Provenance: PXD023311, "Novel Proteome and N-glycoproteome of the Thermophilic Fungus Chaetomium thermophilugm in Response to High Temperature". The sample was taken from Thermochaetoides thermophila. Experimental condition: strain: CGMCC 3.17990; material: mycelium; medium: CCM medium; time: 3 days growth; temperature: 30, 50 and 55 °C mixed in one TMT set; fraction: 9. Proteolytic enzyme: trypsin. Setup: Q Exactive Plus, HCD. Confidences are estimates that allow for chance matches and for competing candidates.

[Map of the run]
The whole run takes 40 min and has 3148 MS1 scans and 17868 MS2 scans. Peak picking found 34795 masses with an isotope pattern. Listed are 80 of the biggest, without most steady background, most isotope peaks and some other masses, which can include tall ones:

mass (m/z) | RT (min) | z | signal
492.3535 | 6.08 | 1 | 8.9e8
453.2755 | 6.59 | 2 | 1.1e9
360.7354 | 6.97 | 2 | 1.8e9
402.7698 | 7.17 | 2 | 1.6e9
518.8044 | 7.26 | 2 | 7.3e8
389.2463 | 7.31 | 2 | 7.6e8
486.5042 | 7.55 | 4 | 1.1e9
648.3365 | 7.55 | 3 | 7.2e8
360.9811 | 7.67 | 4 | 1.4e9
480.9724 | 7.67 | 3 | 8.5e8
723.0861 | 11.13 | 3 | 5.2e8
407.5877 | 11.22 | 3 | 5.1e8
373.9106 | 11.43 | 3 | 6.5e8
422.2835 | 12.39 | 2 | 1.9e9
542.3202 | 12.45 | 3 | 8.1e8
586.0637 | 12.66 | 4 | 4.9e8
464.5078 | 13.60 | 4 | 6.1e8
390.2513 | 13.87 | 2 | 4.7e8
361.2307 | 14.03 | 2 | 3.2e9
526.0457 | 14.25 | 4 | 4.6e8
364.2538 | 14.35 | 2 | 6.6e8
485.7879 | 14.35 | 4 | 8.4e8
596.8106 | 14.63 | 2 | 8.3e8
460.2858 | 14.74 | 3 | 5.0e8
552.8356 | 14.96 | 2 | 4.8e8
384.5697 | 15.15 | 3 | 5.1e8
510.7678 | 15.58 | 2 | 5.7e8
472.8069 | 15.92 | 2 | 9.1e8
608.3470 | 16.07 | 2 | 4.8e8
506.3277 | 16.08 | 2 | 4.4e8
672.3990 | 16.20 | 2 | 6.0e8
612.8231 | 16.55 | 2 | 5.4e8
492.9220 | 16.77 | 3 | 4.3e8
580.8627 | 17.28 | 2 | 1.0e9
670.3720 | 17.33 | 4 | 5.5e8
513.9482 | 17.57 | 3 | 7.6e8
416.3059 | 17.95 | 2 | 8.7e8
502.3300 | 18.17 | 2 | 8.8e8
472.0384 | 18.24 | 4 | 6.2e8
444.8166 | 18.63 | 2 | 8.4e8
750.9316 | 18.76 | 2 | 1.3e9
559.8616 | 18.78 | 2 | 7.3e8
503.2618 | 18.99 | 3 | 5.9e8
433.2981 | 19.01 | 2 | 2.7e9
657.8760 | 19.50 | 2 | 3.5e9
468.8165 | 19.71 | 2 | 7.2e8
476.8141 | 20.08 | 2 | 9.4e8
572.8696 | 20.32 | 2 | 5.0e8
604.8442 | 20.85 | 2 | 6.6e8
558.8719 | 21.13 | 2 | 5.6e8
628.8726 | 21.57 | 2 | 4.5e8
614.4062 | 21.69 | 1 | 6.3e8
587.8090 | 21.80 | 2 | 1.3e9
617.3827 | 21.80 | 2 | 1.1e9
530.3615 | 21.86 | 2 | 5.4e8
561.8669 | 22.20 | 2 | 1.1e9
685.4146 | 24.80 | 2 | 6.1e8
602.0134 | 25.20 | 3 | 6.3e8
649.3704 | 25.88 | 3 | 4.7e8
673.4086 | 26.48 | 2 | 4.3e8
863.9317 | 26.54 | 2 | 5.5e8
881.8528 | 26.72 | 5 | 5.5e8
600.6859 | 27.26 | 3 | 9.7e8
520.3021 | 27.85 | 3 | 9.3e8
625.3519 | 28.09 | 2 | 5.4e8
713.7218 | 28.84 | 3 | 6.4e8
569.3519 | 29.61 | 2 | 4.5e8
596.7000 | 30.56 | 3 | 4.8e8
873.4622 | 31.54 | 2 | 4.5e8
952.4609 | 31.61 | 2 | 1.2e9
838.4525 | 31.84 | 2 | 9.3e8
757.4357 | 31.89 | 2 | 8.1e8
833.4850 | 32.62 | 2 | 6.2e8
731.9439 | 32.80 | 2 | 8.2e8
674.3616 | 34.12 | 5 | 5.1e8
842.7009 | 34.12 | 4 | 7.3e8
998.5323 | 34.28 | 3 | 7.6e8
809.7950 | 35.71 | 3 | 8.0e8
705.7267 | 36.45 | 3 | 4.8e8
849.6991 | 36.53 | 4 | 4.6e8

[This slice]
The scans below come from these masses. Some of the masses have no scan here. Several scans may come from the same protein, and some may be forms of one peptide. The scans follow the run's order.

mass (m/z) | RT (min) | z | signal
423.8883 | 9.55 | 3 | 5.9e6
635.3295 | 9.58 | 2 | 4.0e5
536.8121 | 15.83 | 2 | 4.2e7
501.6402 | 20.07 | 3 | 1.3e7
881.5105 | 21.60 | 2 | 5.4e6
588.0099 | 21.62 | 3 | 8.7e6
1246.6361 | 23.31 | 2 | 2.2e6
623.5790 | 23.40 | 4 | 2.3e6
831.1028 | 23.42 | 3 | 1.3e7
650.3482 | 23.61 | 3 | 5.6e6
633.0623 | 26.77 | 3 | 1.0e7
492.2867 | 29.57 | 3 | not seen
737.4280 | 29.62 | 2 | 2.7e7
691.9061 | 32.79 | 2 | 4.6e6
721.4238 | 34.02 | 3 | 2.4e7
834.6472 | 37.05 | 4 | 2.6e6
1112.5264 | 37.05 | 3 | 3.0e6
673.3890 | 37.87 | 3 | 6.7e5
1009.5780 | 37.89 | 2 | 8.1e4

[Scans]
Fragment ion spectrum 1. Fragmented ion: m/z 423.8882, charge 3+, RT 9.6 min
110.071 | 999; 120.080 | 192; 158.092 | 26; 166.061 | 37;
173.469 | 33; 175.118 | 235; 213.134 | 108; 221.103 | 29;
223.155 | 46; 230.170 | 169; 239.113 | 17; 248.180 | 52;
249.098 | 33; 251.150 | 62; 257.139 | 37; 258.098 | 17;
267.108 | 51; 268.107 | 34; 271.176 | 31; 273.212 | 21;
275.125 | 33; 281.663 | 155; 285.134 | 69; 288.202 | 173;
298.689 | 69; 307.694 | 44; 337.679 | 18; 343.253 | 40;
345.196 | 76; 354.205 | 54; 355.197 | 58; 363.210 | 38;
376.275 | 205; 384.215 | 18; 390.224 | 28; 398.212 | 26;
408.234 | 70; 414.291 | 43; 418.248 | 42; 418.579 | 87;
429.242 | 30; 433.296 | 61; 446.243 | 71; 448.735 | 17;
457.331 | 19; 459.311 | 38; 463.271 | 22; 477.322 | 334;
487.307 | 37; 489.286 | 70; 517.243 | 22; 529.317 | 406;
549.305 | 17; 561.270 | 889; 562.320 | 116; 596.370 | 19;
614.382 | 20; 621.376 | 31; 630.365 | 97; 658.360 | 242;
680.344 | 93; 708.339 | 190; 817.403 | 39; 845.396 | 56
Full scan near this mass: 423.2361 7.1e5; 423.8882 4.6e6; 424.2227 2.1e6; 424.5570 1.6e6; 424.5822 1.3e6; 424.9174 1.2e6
Match: (tmt)-DTDFHHLR (99%)
Peak identities:
110.071,imm(H)
120.080,imm(F)
158.092,y1-NH3
175.118,y1
213.134,y3++
223.155,HL-CO internal
230.170,whole tag
251.150,HL internal
257.139,FH-CO internal
271.176,y2-NH3
275.125,HH internal
281.663,y4++
285.134,FH internal
288.202,y2
345.196,b1
355.197,y5++
408.234,y3-NH3
418.248,a2
446.243,b2
561.270,b3
562.320,y4
680.344,a4
708.339,b4
817.403,a5
845.396,b5

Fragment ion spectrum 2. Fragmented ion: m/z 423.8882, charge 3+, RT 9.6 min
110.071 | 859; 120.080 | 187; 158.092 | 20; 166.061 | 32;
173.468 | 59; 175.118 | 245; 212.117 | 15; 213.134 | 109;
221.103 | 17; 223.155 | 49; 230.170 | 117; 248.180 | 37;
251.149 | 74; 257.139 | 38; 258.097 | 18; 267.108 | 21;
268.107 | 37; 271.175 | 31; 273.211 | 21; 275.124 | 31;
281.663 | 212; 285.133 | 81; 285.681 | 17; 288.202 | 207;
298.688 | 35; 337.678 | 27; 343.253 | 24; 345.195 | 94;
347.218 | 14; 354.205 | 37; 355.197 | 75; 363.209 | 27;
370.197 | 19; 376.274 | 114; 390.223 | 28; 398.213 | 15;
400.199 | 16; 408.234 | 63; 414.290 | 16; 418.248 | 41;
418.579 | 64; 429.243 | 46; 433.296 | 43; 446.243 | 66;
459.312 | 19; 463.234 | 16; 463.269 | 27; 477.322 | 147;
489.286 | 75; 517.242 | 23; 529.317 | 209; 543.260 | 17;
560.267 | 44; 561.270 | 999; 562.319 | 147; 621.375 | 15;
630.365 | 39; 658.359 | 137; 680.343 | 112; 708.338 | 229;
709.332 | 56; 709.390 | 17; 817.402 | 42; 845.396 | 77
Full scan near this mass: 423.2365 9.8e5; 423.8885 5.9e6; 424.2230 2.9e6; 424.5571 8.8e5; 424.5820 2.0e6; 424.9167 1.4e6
The same precursor as scan 1 and at about the same time. Recurring here: scan 1's b4, b5, y1, y2, y3++, y4, y4++ and y5++.
Match: (tmt)-DTDFHHLR (99%)
Peak identities:
110.071,imm(H)
120.080,imm(F)
158.092,y1-NH3
175.118,y1
213.134,y3++
223.155,HL-CO internal
230.170,whole tag
251.149,HL internal
257.139,FH-CO internal
271.175,y2-NH3
275.124,HH internal
281.663,y4++
285.133,FH internal
288.202,y2
345.195,b1
355.197,y5++
408.234,y3-NH3
418.248,a2
446.243,b2
463.234,y7++
543.260,b3-H2O
561.270,b3
562.319,y4
680.343,a4
708.338,b4
709.390,y5
817.402,a5
845.396,b5

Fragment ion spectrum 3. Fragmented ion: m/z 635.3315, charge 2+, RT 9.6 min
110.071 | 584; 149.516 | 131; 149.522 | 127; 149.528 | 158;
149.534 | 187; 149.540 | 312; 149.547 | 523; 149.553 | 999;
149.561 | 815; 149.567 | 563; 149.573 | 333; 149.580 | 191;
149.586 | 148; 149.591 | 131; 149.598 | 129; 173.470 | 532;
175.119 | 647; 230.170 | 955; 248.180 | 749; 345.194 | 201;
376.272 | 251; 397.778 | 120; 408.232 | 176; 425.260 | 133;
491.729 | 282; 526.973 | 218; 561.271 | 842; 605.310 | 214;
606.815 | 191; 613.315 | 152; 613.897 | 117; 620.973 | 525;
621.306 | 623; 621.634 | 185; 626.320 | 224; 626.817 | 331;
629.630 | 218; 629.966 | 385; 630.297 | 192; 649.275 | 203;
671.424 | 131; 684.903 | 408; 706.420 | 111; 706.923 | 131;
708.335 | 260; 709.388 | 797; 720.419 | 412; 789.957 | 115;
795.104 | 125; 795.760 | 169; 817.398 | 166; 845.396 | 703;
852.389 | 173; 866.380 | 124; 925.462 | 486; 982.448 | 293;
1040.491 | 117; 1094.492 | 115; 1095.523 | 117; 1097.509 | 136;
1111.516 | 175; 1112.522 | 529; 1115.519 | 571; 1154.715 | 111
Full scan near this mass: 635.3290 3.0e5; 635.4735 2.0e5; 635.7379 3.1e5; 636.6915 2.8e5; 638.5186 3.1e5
The same neutral mass as scan 1, at another charge and at about the same time. The peaks in common include scan 1's b1, b3, b4, b5 and y1.
Match: (tmt)-DTDFHHLR (98%)
Peak identities:
110.071,imm(H)
175.119,y1
230.170,whole tag
345.194,b1
408.232,y3-NH3
425.260,y3
491.729,b6++
561.271,b3
626.320,precursor-H2O++
626.817,precursor-NH3++
708.335,b4
709.388,y5
817.398,a5
845.396,b5
925.462,y7
982.448,b6
1095.523,b7

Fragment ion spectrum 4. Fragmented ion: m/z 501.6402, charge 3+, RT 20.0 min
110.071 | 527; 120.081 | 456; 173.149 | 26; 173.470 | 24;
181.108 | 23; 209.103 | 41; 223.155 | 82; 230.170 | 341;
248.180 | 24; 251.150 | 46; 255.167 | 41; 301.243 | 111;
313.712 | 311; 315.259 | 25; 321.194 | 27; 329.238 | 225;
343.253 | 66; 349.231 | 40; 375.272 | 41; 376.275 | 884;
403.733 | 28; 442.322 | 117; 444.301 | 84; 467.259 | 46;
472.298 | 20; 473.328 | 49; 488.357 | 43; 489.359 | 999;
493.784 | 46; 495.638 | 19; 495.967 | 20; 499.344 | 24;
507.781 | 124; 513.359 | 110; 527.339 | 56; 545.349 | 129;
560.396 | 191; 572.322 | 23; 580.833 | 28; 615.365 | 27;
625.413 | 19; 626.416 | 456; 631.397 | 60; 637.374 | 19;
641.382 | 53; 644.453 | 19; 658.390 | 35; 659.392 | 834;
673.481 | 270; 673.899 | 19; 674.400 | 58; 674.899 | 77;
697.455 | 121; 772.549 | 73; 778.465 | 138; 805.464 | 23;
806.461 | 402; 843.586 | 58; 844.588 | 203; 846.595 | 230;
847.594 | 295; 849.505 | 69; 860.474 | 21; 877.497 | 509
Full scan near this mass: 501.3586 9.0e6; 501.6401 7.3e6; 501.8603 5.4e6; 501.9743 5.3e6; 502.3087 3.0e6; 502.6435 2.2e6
Match: (tmt)-LTTNFAHIK(tmt) (99%)
Peak identities:
110.071,imm(H)
120.081,imm(F)
181.108,AH-CO internal
209.103,AH internal
223.155,HI-CO internal
230.170,whole tag
251.150,HI internal
313.712,y3++
315.259,a1
343.253,b1
349.231,y4++
376.275,y1
444.301,b2
489.359,y2
495.638,precursor-H2O+++
495.967,precursor-NH3+++
507.781,b7++
527.339,b3-H2O
545.349,b3
572.322,y8-NH3++
580.833,y8++
626.416,y3
631.397,a4
641.382,b4-H2O
659.392,b4
697.455,y4
778.465,a5
806.461,b5
849.505,a6
860.474,b6-NH3
877.497,b6

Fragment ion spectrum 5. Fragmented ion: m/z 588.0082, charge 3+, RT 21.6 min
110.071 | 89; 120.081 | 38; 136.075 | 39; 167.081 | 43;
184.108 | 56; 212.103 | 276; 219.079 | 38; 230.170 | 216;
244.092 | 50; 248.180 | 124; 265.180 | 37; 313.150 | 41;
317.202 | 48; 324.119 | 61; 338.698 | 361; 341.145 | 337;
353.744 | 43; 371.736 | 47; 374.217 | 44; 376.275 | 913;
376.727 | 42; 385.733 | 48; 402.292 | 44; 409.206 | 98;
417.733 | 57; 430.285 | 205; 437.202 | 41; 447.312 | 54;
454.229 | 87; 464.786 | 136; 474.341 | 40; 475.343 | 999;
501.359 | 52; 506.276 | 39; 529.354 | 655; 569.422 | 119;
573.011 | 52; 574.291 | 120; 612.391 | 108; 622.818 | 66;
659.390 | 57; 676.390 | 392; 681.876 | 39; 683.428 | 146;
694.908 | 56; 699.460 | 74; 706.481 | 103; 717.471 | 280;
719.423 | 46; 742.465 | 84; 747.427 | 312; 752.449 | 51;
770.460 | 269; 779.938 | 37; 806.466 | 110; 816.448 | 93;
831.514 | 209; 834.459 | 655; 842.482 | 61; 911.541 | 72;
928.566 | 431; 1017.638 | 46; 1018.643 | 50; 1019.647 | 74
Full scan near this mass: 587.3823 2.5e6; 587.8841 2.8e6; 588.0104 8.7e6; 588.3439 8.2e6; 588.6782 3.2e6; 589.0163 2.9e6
Match: (tmt)-SIVM(ox)ASPNELVK(tmt) (99%)
Peak identities:
184.108,PN-CO internal
212.103,PN internal
219.079,M(ox)A internal
230.170,whole tag
244.092,NE internal
317.202,b1
341.145,PNE internal
376.275,y1
402.292,a2
430.285,b2
454.229,PNEL internal
464.786,y6++
475.343,y2
501.359,a3
529.354,b3
612.391,b4-CH4SO
676.390,b4
683.428,b5-CH4SO
699.460,y4-H2O
717.471,y4
747.427,b5
770.460,b6-CH4SO
806.466,a6
816.448,b6-H2O
831.514,y5
834.459,b6
911.541,y6-NH3
928.566,y6

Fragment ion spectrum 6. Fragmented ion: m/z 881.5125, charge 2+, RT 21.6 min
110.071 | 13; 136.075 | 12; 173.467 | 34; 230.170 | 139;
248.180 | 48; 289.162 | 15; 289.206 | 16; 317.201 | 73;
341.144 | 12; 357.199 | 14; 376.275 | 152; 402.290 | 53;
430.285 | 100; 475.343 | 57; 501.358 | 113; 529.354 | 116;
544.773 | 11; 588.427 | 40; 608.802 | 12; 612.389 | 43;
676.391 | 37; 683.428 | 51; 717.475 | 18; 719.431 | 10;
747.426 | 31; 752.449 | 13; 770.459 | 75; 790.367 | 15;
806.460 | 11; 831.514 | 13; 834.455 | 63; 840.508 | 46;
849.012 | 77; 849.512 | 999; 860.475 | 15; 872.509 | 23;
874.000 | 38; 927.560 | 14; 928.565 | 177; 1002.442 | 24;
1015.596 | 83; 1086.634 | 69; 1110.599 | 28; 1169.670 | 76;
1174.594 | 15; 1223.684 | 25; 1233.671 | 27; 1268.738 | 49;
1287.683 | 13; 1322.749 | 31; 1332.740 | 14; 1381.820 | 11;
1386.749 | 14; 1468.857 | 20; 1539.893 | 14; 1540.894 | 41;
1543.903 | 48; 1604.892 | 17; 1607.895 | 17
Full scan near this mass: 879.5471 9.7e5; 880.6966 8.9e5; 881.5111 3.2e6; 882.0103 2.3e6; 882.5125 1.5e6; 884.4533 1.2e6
Same neutral mass as scan 5, at another charge and at about the same time. Recurring here: that scan's b4, b5, b6, y1, y2, y4, y5 and y6.
Match: (tmt)-SIVM(ox)ASPNELVK(tmt) (99%)
Peak identities:
230.170,whole tag
289.206,a1
317.201,b1
341.144,PNE internal
376.275,y1
402.290,a2
430.285,b2
475.343,y2
501.358,a3
529.354,b3
588.427,y3
612.389,b4-CH4SO
676.391,b4
683.428,b5-CH4SO
717.475,y4
719.431,a5
747.426,b5
770.459,b6-CH4SO
806.460,a6
831.514,y5
834.455,b6
849.512,precursor-CH4SO++
872.509,precursor-H2O++
928.565,y6
1015.596,y7
1086.634,y8
1110.599,b9-CH4SO
1169.670,y9-CH4SO
1174.594,b9
1223.684,b10-CH4SO
1233.671,y9
1268.738,y10-CH4SO
1287.683,b10
1322.749,b11-CH4SO
1332.740,y10
1381.820,y11-CH4SO
1386.749,b11

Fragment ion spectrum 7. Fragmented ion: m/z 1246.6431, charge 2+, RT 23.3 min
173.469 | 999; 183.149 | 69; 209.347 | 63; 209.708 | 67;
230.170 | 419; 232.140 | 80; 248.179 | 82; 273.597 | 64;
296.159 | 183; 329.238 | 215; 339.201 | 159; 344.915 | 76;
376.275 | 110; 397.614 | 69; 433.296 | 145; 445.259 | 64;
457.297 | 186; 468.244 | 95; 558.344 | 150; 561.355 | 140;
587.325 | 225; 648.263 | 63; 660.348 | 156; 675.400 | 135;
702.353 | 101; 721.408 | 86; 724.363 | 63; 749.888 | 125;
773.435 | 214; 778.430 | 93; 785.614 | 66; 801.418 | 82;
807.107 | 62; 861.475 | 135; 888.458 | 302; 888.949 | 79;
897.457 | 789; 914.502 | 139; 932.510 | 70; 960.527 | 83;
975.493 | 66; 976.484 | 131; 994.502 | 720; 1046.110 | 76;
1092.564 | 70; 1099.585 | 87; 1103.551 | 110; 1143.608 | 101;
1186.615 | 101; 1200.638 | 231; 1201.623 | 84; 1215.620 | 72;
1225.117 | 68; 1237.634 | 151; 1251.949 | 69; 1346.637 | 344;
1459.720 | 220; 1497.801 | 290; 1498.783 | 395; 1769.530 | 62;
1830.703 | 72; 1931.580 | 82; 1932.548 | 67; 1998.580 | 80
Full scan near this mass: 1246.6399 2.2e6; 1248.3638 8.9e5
Match: (tmt)-VQTYGTDPSLGPN(deam)AWNQGK(tmt) (70%) / (tmt)-VQTYGTDPSLGPNAWNQGK(tmt) isolated at M+1 (20%)
The extra dalton could be deamidation or an isotope peak.
Peak identities (best match):
230.170,whole tag
329.238,b1
376.275,y1
433.296,y2
457.297,b2
558.344,b3
561.355,y3
675.400,y4
721.408,b4
749.888,y12++
778.430,b5
861.475,y5
932.510,y6
976.484,b7-H2O
994.502,b7
1201.623,y9
1237.634,precursor-H2O++
1498.783,y12

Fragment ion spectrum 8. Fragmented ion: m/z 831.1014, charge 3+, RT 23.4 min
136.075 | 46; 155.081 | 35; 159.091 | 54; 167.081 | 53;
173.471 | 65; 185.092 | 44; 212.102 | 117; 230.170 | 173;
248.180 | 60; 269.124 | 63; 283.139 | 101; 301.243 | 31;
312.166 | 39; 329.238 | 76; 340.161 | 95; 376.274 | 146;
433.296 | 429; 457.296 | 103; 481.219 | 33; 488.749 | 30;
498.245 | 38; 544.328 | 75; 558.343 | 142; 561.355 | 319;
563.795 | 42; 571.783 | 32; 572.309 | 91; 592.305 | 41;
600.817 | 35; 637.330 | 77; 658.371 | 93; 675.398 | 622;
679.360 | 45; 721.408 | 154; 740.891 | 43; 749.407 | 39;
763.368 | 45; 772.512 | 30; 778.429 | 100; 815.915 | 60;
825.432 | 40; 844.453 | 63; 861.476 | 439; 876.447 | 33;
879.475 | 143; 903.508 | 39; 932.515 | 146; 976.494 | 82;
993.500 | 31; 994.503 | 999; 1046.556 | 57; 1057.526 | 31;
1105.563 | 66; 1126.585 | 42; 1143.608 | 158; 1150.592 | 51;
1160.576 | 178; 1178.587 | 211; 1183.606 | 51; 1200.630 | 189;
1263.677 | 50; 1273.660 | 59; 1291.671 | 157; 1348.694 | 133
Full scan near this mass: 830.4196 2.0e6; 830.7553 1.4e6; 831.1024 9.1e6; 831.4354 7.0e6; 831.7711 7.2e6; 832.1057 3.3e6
Match: (tmt)-VQTYGTDPSLGPNAWNQGK(tmt) (99%)
Peak identities:
136.075,imm(Y)
155.081,GP internal
159.091,imm(W)
167.081,PS-H2O internal
185.092,PS internal
212.102,PN internal
230.170,whole tag
269.124,GPN internal
283.139,PNA internal
301.243,a1
329.238,b1
340.161,GPNA internal
376.274,y1
433.296,y2
457.296,b2
544.328,y3-NH3
558.343,b3
561.355,y3
563.795,y8-NH3++
572.309,y8++
592.305,y9-NH3++
600.817,y9++
658.371,y4-NH3
675.398,y4
721.408,b4
740.891,y12-NH3++
749.407,y12++
778.429,b5
825.432,precursor-NH3+++
844.453,y5-NH3
861.476,y5
879.475,b6
932.515,y6
976.494,b7-H2O
994.503,b7
1046.556,y7
1126.585,y8-NH3
1143.608,y8
1150.592,a9
1160.576,b9-H2O
1178.587,b9
1183.606,y9-NH3
1200.630,y9
1263.677,a10
1273.660,b10-H2O
1291.671,b10
1348.694,b11

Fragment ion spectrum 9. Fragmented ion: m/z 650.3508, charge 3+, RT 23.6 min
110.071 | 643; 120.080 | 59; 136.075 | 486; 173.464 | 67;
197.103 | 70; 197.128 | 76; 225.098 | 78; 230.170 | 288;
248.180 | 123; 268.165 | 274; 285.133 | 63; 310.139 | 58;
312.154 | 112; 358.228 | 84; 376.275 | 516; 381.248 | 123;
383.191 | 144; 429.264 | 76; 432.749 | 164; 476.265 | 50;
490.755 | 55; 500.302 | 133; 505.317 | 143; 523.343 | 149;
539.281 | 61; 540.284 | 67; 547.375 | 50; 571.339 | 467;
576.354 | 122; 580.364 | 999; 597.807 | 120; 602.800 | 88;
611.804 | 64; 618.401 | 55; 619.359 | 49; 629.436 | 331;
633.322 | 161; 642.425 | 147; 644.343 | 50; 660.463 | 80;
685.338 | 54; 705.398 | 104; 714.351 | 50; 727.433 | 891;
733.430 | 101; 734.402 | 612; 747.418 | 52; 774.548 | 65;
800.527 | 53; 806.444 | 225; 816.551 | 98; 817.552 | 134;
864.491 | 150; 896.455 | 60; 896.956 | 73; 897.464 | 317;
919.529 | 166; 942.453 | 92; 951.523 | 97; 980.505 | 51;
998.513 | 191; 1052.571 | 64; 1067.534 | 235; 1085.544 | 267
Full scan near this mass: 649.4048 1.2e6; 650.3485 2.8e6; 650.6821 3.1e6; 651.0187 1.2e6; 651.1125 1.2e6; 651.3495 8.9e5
Match: (tmt)-QAAAYYTSHFGFK(tmt) (99%)
Peak identities:
110.071,imm(H)
120.080,imm(F)
136.075,imm(Y)
197.103,SH-CO internal
225.098,SH internal
230.170,whole tag
285.133,HF internal
358.228,b1
376.275,y1
429.264,b2
432.749,y5++
476.265,y6++
500.302,b3
523.343,y2
571.339,b4
580.364,y3
602.800,b9-H2O++
611.804,b9++
644.343,precursor-H2O+++
685.338,b10++
727.433,y4
734.402,b5
864.491,y5
897.464,b6
951.523,y6
980.505,b7-H2O
998.513,b7
1052.571,y7
1067.534,b8-H2O
1085.544,b8

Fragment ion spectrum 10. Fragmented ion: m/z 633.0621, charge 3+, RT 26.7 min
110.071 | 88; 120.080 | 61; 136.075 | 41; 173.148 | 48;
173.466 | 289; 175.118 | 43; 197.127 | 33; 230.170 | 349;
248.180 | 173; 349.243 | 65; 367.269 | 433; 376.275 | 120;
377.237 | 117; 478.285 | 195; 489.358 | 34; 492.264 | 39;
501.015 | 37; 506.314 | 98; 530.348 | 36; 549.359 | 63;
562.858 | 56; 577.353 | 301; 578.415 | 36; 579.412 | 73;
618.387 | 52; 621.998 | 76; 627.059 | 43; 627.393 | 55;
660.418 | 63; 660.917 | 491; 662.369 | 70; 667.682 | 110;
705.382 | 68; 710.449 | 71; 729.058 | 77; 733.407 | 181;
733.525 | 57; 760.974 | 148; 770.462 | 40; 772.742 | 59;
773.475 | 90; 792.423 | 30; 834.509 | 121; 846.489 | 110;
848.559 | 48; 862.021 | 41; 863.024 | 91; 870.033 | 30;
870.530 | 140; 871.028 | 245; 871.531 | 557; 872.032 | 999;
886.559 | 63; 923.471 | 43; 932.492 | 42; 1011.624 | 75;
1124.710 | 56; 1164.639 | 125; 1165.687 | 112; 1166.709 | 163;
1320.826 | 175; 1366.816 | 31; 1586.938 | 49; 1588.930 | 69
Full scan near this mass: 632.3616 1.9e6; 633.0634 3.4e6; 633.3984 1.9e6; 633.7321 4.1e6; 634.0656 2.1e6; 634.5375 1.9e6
Match: (tmt)-FTVPVLYDK(tmt)K(tmt) (99%)
Peak identities:
120.080,imm(F)
136.075,imm(Y)
230.170,whole tag
349.243,a1
367.269,y2++
376.275,y1
377.237,b1
478.285,b2
506.314,y4++
549.359,a3
562.858,y5++
577.353,b3
627.059,precursor-H2O+++
627.393,precursor-H2O+++ iso1
660.917,y7++
710.449,y8++
733.525,y2
760.974,y9++
773.475,b5
848.559,y3
886.559,b6
1011.624,y4
1124.710,y5
1164.639,b8
1320.826,y7

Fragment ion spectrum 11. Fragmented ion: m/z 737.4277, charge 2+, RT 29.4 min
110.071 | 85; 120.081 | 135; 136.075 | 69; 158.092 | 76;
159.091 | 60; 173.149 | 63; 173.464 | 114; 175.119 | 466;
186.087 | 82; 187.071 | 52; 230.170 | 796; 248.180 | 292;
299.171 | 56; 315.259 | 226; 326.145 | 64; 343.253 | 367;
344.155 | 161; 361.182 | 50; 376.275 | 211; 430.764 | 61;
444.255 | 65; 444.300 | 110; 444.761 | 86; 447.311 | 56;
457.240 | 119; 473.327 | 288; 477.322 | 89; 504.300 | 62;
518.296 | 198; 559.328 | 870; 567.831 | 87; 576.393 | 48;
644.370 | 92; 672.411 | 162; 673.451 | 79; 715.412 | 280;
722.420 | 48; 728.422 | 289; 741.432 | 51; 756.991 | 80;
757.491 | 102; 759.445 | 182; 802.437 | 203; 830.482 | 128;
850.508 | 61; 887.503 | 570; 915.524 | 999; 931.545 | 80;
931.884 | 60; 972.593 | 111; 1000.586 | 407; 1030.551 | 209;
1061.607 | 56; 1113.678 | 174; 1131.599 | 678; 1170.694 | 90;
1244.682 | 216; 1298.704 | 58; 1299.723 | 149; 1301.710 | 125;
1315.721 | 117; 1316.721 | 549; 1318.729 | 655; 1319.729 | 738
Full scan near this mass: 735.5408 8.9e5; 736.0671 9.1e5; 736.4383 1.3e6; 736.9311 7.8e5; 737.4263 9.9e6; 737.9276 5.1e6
Match: (tmt)-LTDLSAGLLGER (99%)
Peak identities:
158.092,y1-NH3
175.119,y1
187.071,GE internal
230.170,whole tag
315.259,a1
343.253,b1
344.155,y3-NH3
361.182,y3
444.300,b2
457.240,y4-NH3
559.328,b3
644.370,y6
672.411,b4
715.412,y7
728.422,precursor-H2O++
741.432,b5-H2O
759.445,b5
802.437,y8
830.482,b6
887.503,b7
915.524,y9
972.593,a8
1000.586,b8
1030.551,y10
1113.678,b9
1131.599,y11
1170.694,b10
1299.723,b11

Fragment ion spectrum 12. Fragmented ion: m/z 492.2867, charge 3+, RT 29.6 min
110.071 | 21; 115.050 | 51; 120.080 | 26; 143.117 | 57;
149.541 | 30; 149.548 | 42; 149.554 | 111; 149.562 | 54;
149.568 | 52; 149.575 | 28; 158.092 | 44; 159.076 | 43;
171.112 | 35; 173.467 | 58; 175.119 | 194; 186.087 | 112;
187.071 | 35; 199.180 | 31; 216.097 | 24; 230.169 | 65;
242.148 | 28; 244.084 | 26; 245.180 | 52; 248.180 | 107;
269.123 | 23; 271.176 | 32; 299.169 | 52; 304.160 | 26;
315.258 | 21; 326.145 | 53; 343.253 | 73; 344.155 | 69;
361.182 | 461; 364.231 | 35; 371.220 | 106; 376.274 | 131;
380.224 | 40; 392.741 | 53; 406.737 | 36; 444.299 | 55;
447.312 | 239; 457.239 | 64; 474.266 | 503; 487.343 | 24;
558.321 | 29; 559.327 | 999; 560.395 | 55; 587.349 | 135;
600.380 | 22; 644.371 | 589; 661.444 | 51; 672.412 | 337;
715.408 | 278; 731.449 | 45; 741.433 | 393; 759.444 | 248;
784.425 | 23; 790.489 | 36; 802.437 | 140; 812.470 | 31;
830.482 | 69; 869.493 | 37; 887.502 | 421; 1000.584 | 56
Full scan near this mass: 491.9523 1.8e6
Match: (tmt)-LTDLSAGLLGER isolated at M+1 (99%)
Peak identities:
143.117,GL-CO internal
158.092,y1-NH3
159.076,SA internal
171.112,GL internal
175.119,y1
187.071,GE internal
216.097,SAG internal
230.169,whole tag
242.148,AGL internal
304.160,y2
315.258,a1
343.253,b1
344.155,y3-NH3
361.182,y3
444.299,b2
457.239,y4-NH3
474.266,y4
559.327,b3
587.349,y5
644.371,y6
672.412,b4
715.408,y7
731.449,a5
741.433,b5-H2O
759.444,b5
784.425,y8-H2O
802.437,y8
812.470,b6-H2O
830.482,b6
869.493,b7-H2O
887.502,b7
1000.584,b8

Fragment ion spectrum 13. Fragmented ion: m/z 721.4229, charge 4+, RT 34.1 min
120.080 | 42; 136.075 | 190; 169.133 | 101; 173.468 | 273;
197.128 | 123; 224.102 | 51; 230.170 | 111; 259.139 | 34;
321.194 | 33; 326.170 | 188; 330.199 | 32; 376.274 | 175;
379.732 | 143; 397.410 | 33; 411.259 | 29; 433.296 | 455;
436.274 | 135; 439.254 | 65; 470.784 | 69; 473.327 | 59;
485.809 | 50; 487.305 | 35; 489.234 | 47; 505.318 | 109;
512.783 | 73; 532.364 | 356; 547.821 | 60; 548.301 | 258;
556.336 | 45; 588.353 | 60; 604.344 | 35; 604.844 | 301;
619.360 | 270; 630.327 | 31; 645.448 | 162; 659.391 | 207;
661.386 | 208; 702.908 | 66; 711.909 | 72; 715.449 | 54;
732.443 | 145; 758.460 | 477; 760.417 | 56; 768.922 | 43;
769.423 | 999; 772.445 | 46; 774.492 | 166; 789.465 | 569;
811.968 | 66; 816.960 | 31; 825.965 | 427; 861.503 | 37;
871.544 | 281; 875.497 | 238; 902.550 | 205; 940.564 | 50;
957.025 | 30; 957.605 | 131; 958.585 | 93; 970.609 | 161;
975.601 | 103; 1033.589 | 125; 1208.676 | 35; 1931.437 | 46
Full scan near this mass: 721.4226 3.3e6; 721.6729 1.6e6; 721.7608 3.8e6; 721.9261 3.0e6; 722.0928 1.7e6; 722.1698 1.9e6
Match: (tmt)-TLTAVH(cam)DAILTDLVYPVEIVGK(tmt) (65%) / (tmt)-TLTAVHD(cam)AILTDLVYPVEIVGK(tmt) (10%)
Localization is not certain.
Peak identities (best match):
136.075,imm(Y)
169.133,PV-CO internal
197.128,PV internal
230.170,whole tag
326.170,PVE internal
376.274,y1
433.296,y2
439.254,PVEI internal
485.809,y7++
489.234,YPVE internal
512.783,b7++
532.364,y3
548.301,b8++
604.844,b9++
645.448,y4
661.386,b10++
702.908,b11-H2O++
711.909,b11++
715.449,b5
760.417,b12-H2O++
769.423,b12++
772.445,y12-H2O++
774.492,y5
816.960,b13-H2O++
825.965,b13++
875.497,b14++
957.025,b15++
970.609,y7
1208.676,b9

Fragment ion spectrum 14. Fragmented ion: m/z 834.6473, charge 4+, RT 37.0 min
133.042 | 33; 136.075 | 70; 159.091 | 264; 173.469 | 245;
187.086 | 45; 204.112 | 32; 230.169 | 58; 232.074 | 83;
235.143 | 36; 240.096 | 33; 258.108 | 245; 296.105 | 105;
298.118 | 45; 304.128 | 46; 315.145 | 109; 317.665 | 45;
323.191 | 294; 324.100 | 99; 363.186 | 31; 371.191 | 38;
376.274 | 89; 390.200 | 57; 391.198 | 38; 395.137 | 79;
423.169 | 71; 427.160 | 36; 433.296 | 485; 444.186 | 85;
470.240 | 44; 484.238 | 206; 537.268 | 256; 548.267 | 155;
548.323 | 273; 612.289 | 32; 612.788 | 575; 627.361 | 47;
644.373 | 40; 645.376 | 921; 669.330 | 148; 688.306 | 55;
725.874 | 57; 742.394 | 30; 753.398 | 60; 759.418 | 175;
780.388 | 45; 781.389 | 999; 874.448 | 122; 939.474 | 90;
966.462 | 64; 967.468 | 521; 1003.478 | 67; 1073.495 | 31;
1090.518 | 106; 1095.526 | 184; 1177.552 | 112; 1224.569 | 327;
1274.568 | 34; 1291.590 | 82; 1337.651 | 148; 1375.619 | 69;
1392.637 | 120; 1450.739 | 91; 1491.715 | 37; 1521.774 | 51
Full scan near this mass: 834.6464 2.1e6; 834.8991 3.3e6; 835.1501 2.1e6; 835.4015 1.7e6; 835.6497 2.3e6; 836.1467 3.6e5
Match: (tmt)-C(cam)FPFWQELLAC(cam)YVTNSSEDNPDGK(tmt) (99%)
Peak identities:
133.042,imm(C(cam))
136.075,imm(Y)
159.091,imm(W)
230.169,whole tag
232.074,AC(cam) internal
240.096,QE-H2O internal
258.108,QE internal
296.105,C(cam)Y-CO internal
315.145,WQ internal
323.191,y4++
324.100,C(cam)Y internal
371.191,QEL internal
376.274,y1
390.200,b1
395.137,AC(cam)Y internal
423.169,C(cam)YV internal
433.296,y2
444.186,WQE internal
537.268,b2
548.323,y3
627.361,y4-H2O
645.376,y4
688.306,y11-NH3++
742.394,y5-NH3
753.398,a4
759.418,y5
781.389,b4
874.448,y6
939.474,a5
967.468,b5
1003.478,y7
1073.495,y8-NH3
1090.518,y8
1095.526,b6
1177.552,y9
1224.569,b7
1274.568,y10-NH3
1291.590,y10
1337.651,b8
1375.619,y11-NH3
1392.637,y11
1450.739,b9
1491.715,y12
1521.774,b10

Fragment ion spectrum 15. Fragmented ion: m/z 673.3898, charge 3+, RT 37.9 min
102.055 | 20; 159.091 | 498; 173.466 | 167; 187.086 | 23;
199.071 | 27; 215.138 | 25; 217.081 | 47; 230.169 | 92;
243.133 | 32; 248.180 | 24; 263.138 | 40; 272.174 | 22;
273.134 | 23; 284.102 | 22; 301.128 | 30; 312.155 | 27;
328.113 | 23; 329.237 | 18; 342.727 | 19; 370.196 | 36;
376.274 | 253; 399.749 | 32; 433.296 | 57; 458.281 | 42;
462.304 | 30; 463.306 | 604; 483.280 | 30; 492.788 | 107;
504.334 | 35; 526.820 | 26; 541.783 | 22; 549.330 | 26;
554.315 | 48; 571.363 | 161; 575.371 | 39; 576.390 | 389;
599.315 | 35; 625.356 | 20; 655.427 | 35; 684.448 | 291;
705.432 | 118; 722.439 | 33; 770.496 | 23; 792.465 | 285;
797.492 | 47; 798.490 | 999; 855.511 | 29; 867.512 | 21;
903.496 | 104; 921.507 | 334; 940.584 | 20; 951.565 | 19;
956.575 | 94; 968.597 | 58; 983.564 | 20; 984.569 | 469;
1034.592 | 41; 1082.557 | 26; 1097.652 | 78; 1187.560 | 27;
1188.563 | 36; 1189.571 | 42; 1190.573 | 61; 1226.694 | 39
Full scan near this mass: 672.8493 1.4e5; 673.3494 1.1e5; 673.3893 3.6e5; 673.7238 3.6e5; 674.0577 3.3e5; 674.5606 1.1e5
Match: (tmt)-VELINWIESELSK(tmt) (99%)
Peak identities:
102.055,imm(E)
159.091,imm(W)
199.071,ES-H2O internal
215.138,EL-CO internal
217.081,ES internal
230.169,whole tag
243.133,EL internal
273.134,NW-CO internal
301.128,NW internal
329.237,b1
376.274,y1
458.281,b2
463.306,y2
571.363,b3
576.390,y3
684.448,b4
705.432,y4
770.496,a5
792.465,y5
798.490,b5
903.496,y6-H2O
921.507,y6
956.575,a6
984.569,b6
1034.592,y7
1097.652,b7
1226.694,b8

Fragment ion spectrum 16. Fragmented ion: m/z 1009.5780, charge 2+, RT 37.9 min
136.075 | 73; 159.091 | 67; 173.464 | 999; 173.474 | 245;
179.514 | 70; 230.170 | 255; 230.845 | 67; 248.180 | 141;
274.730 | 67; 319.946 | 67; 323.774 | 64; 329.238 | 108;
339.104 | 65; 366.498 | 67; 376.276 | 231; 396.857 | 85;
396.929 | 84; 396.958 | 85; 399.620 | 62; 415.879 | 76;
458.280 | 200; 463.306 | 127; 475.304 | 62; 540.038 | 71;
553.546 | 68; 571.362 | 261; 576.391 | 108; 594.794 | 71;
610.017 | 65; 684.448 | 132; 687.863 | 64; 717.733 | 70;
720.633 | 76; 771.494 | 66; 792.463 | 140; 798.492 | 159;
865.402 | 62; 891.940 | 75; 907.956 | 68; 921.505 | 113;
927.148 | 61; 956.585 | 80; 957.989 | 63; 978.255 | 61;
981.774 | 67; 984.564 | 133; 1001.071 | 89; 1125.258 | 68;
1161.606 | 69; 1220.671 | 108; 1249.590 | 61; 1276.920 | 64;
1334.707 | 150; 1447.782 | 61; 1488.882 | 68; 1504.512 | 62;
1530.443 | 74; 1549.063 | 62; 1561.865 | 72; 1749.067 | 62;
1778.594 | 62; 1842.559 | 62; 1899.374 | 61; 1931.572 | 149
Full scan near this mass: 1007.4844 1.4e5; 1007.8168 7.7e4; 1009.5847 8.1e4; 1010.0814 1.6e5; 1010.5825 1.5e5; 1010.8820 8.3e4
The same neutral mass as scan 15, at another charge and at about the same time. The peaks in common include scan 15's b4, b5, b6, y1, y2, y3, y5 and y6.
Match: (tmt)-VELINWIESELSK(tmt) (99%)
Peak identities:
159.091,imm(W)
230.170,whole tag
329.238,b1
376.276,y1
458.280,b2
463.306,y2
571.362,b3
576.391,y3
684.448,b4
792.463,y5
798.492,b5
921.505,y6
984.564,b6
1001.071,precursor-NH3++
1220.671,y8
1334.707,y9
1447.782,y10

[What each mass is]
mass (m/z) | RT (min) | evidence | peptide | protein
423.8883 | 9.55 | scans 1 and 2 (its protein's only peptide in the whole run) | (tmt)-DTDFHHLR | Chalcone isomerase-like protein (G0SH64) (rests on one peptide)
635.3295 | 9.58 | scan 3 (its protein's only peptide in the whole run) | (tmt)-DTDFHHLR | Chalcone isomerase-like protein (G0SH64) (rests on one peptide)
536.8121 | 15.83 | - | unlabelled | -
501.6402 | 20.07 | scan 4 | (tmt)-LTTNFAHIK(tmt) | GST C-terminal domain-containing protein (G0S446)
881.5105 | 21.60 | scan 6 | (tmt)-SIVM(ox)ASPNELVK(tmt) | 4-hydroxyphenylpyruvate dioxygenase (G0RZE7)
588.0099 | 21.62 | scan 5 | (tmt)-SIVM(ox)ASPNELVK(tmt) | 4-hydroxyphenylpyruvate dioxygenase (G0RZE7)
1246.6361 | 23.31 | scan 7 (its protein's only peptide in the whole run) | (tmt)-VQTYGTDPSLGPN(deam)AWNQGK(tmt) (uncertain) | Chorismate mutase (G0S6D4) (rests on one peptide)
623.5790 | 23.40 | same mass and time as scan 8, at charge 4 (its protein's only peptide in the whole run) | (tmt)-VQTYGTDPSLGPNAWNQGK(tmt) | Chorismate mutase (G0S6D4) (rests on one peptide)
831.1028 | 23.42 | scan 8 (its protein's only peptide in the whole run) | (tmt)-VQTYGTDPSLGPNAWNQGK(tmt) | Chorismate mutase (G0S6D4) (rests on one peptide)
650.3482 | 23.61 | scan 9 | (tmt)-QAAAYYTSHFGFK(tmt) | 4-hydroxyphenylpyruvate dioxygenase (G0RZE7)
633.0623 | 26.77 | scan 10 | (tmt)-FTVPVLYDK(tmt)K(tmt) | GST C-terminal domain-containing protein (G0S446)
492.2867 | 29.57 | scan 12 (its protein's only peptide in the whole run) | (tmt)-LTDLSAGLLGER isolated at M+1 | NUP37 (rests on one peptide)
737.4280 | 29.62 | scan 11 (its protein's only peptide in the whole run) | (tmt)-LTDLSAGLLGER | NUP37 (rests on one peptide)
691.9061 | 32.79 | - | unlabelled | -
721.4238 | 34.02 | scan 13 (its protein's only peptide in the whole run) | (tmt)-TLTAVH(cam)DAILTDLVYPVEIVGK(tmt) (uncertain) | 40S ribosomal protein S7 (G0S8C4), if the peptide is right (rests on one peptide)
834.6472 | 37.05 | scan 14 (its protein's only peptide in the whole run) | (tmt)-C(cam)FPFWQELLAC(cam)YVTNSSEDNPDGK(tmt) | NADH dehydrogenase [ubiquinone] iron-sulfur protein 5 (G0SG48) (rests on one peptide)
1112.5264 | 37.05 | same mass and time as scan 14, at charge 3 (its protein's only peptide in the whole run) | (tmt)-C(cam)FPFWQELLAC(cam)YVTNSSEDNPDGK(tmt) | NADH dehydrogenase [ubiquinone] iron-sulfur protein 5 (G0SG48) (rests on one peptide)
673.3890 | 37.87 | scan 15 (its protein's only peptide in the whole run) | (tmt)-VELINWIESELSK(tmt) | Uncharacterized protein (G0S0C0) (rests on one peptide)
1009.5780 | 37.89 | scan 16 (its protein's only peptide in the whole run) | (tmt)-VELINWIESELSK(tmt) | Uncharacterized protein (G0S0C0) (rests on one peptide)

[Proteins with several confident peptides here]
- Scans 4 and 10: 2 peptides of GST C-terminal domain-containing protein (CTHT_0030670, G0S446, Chaetomium thermophilum). These scans cover residues 82-91 and 234-242 of its 315 residues.
- Scans 5, 6 and 9: 2 peptides of 4-hydroxyphenylpyruvate dioxygenase (CTHT_0002700, G0RZE7, Chaetomium thermophilum). These scans cover residues 35-47 and 246-257 of its 403 residues.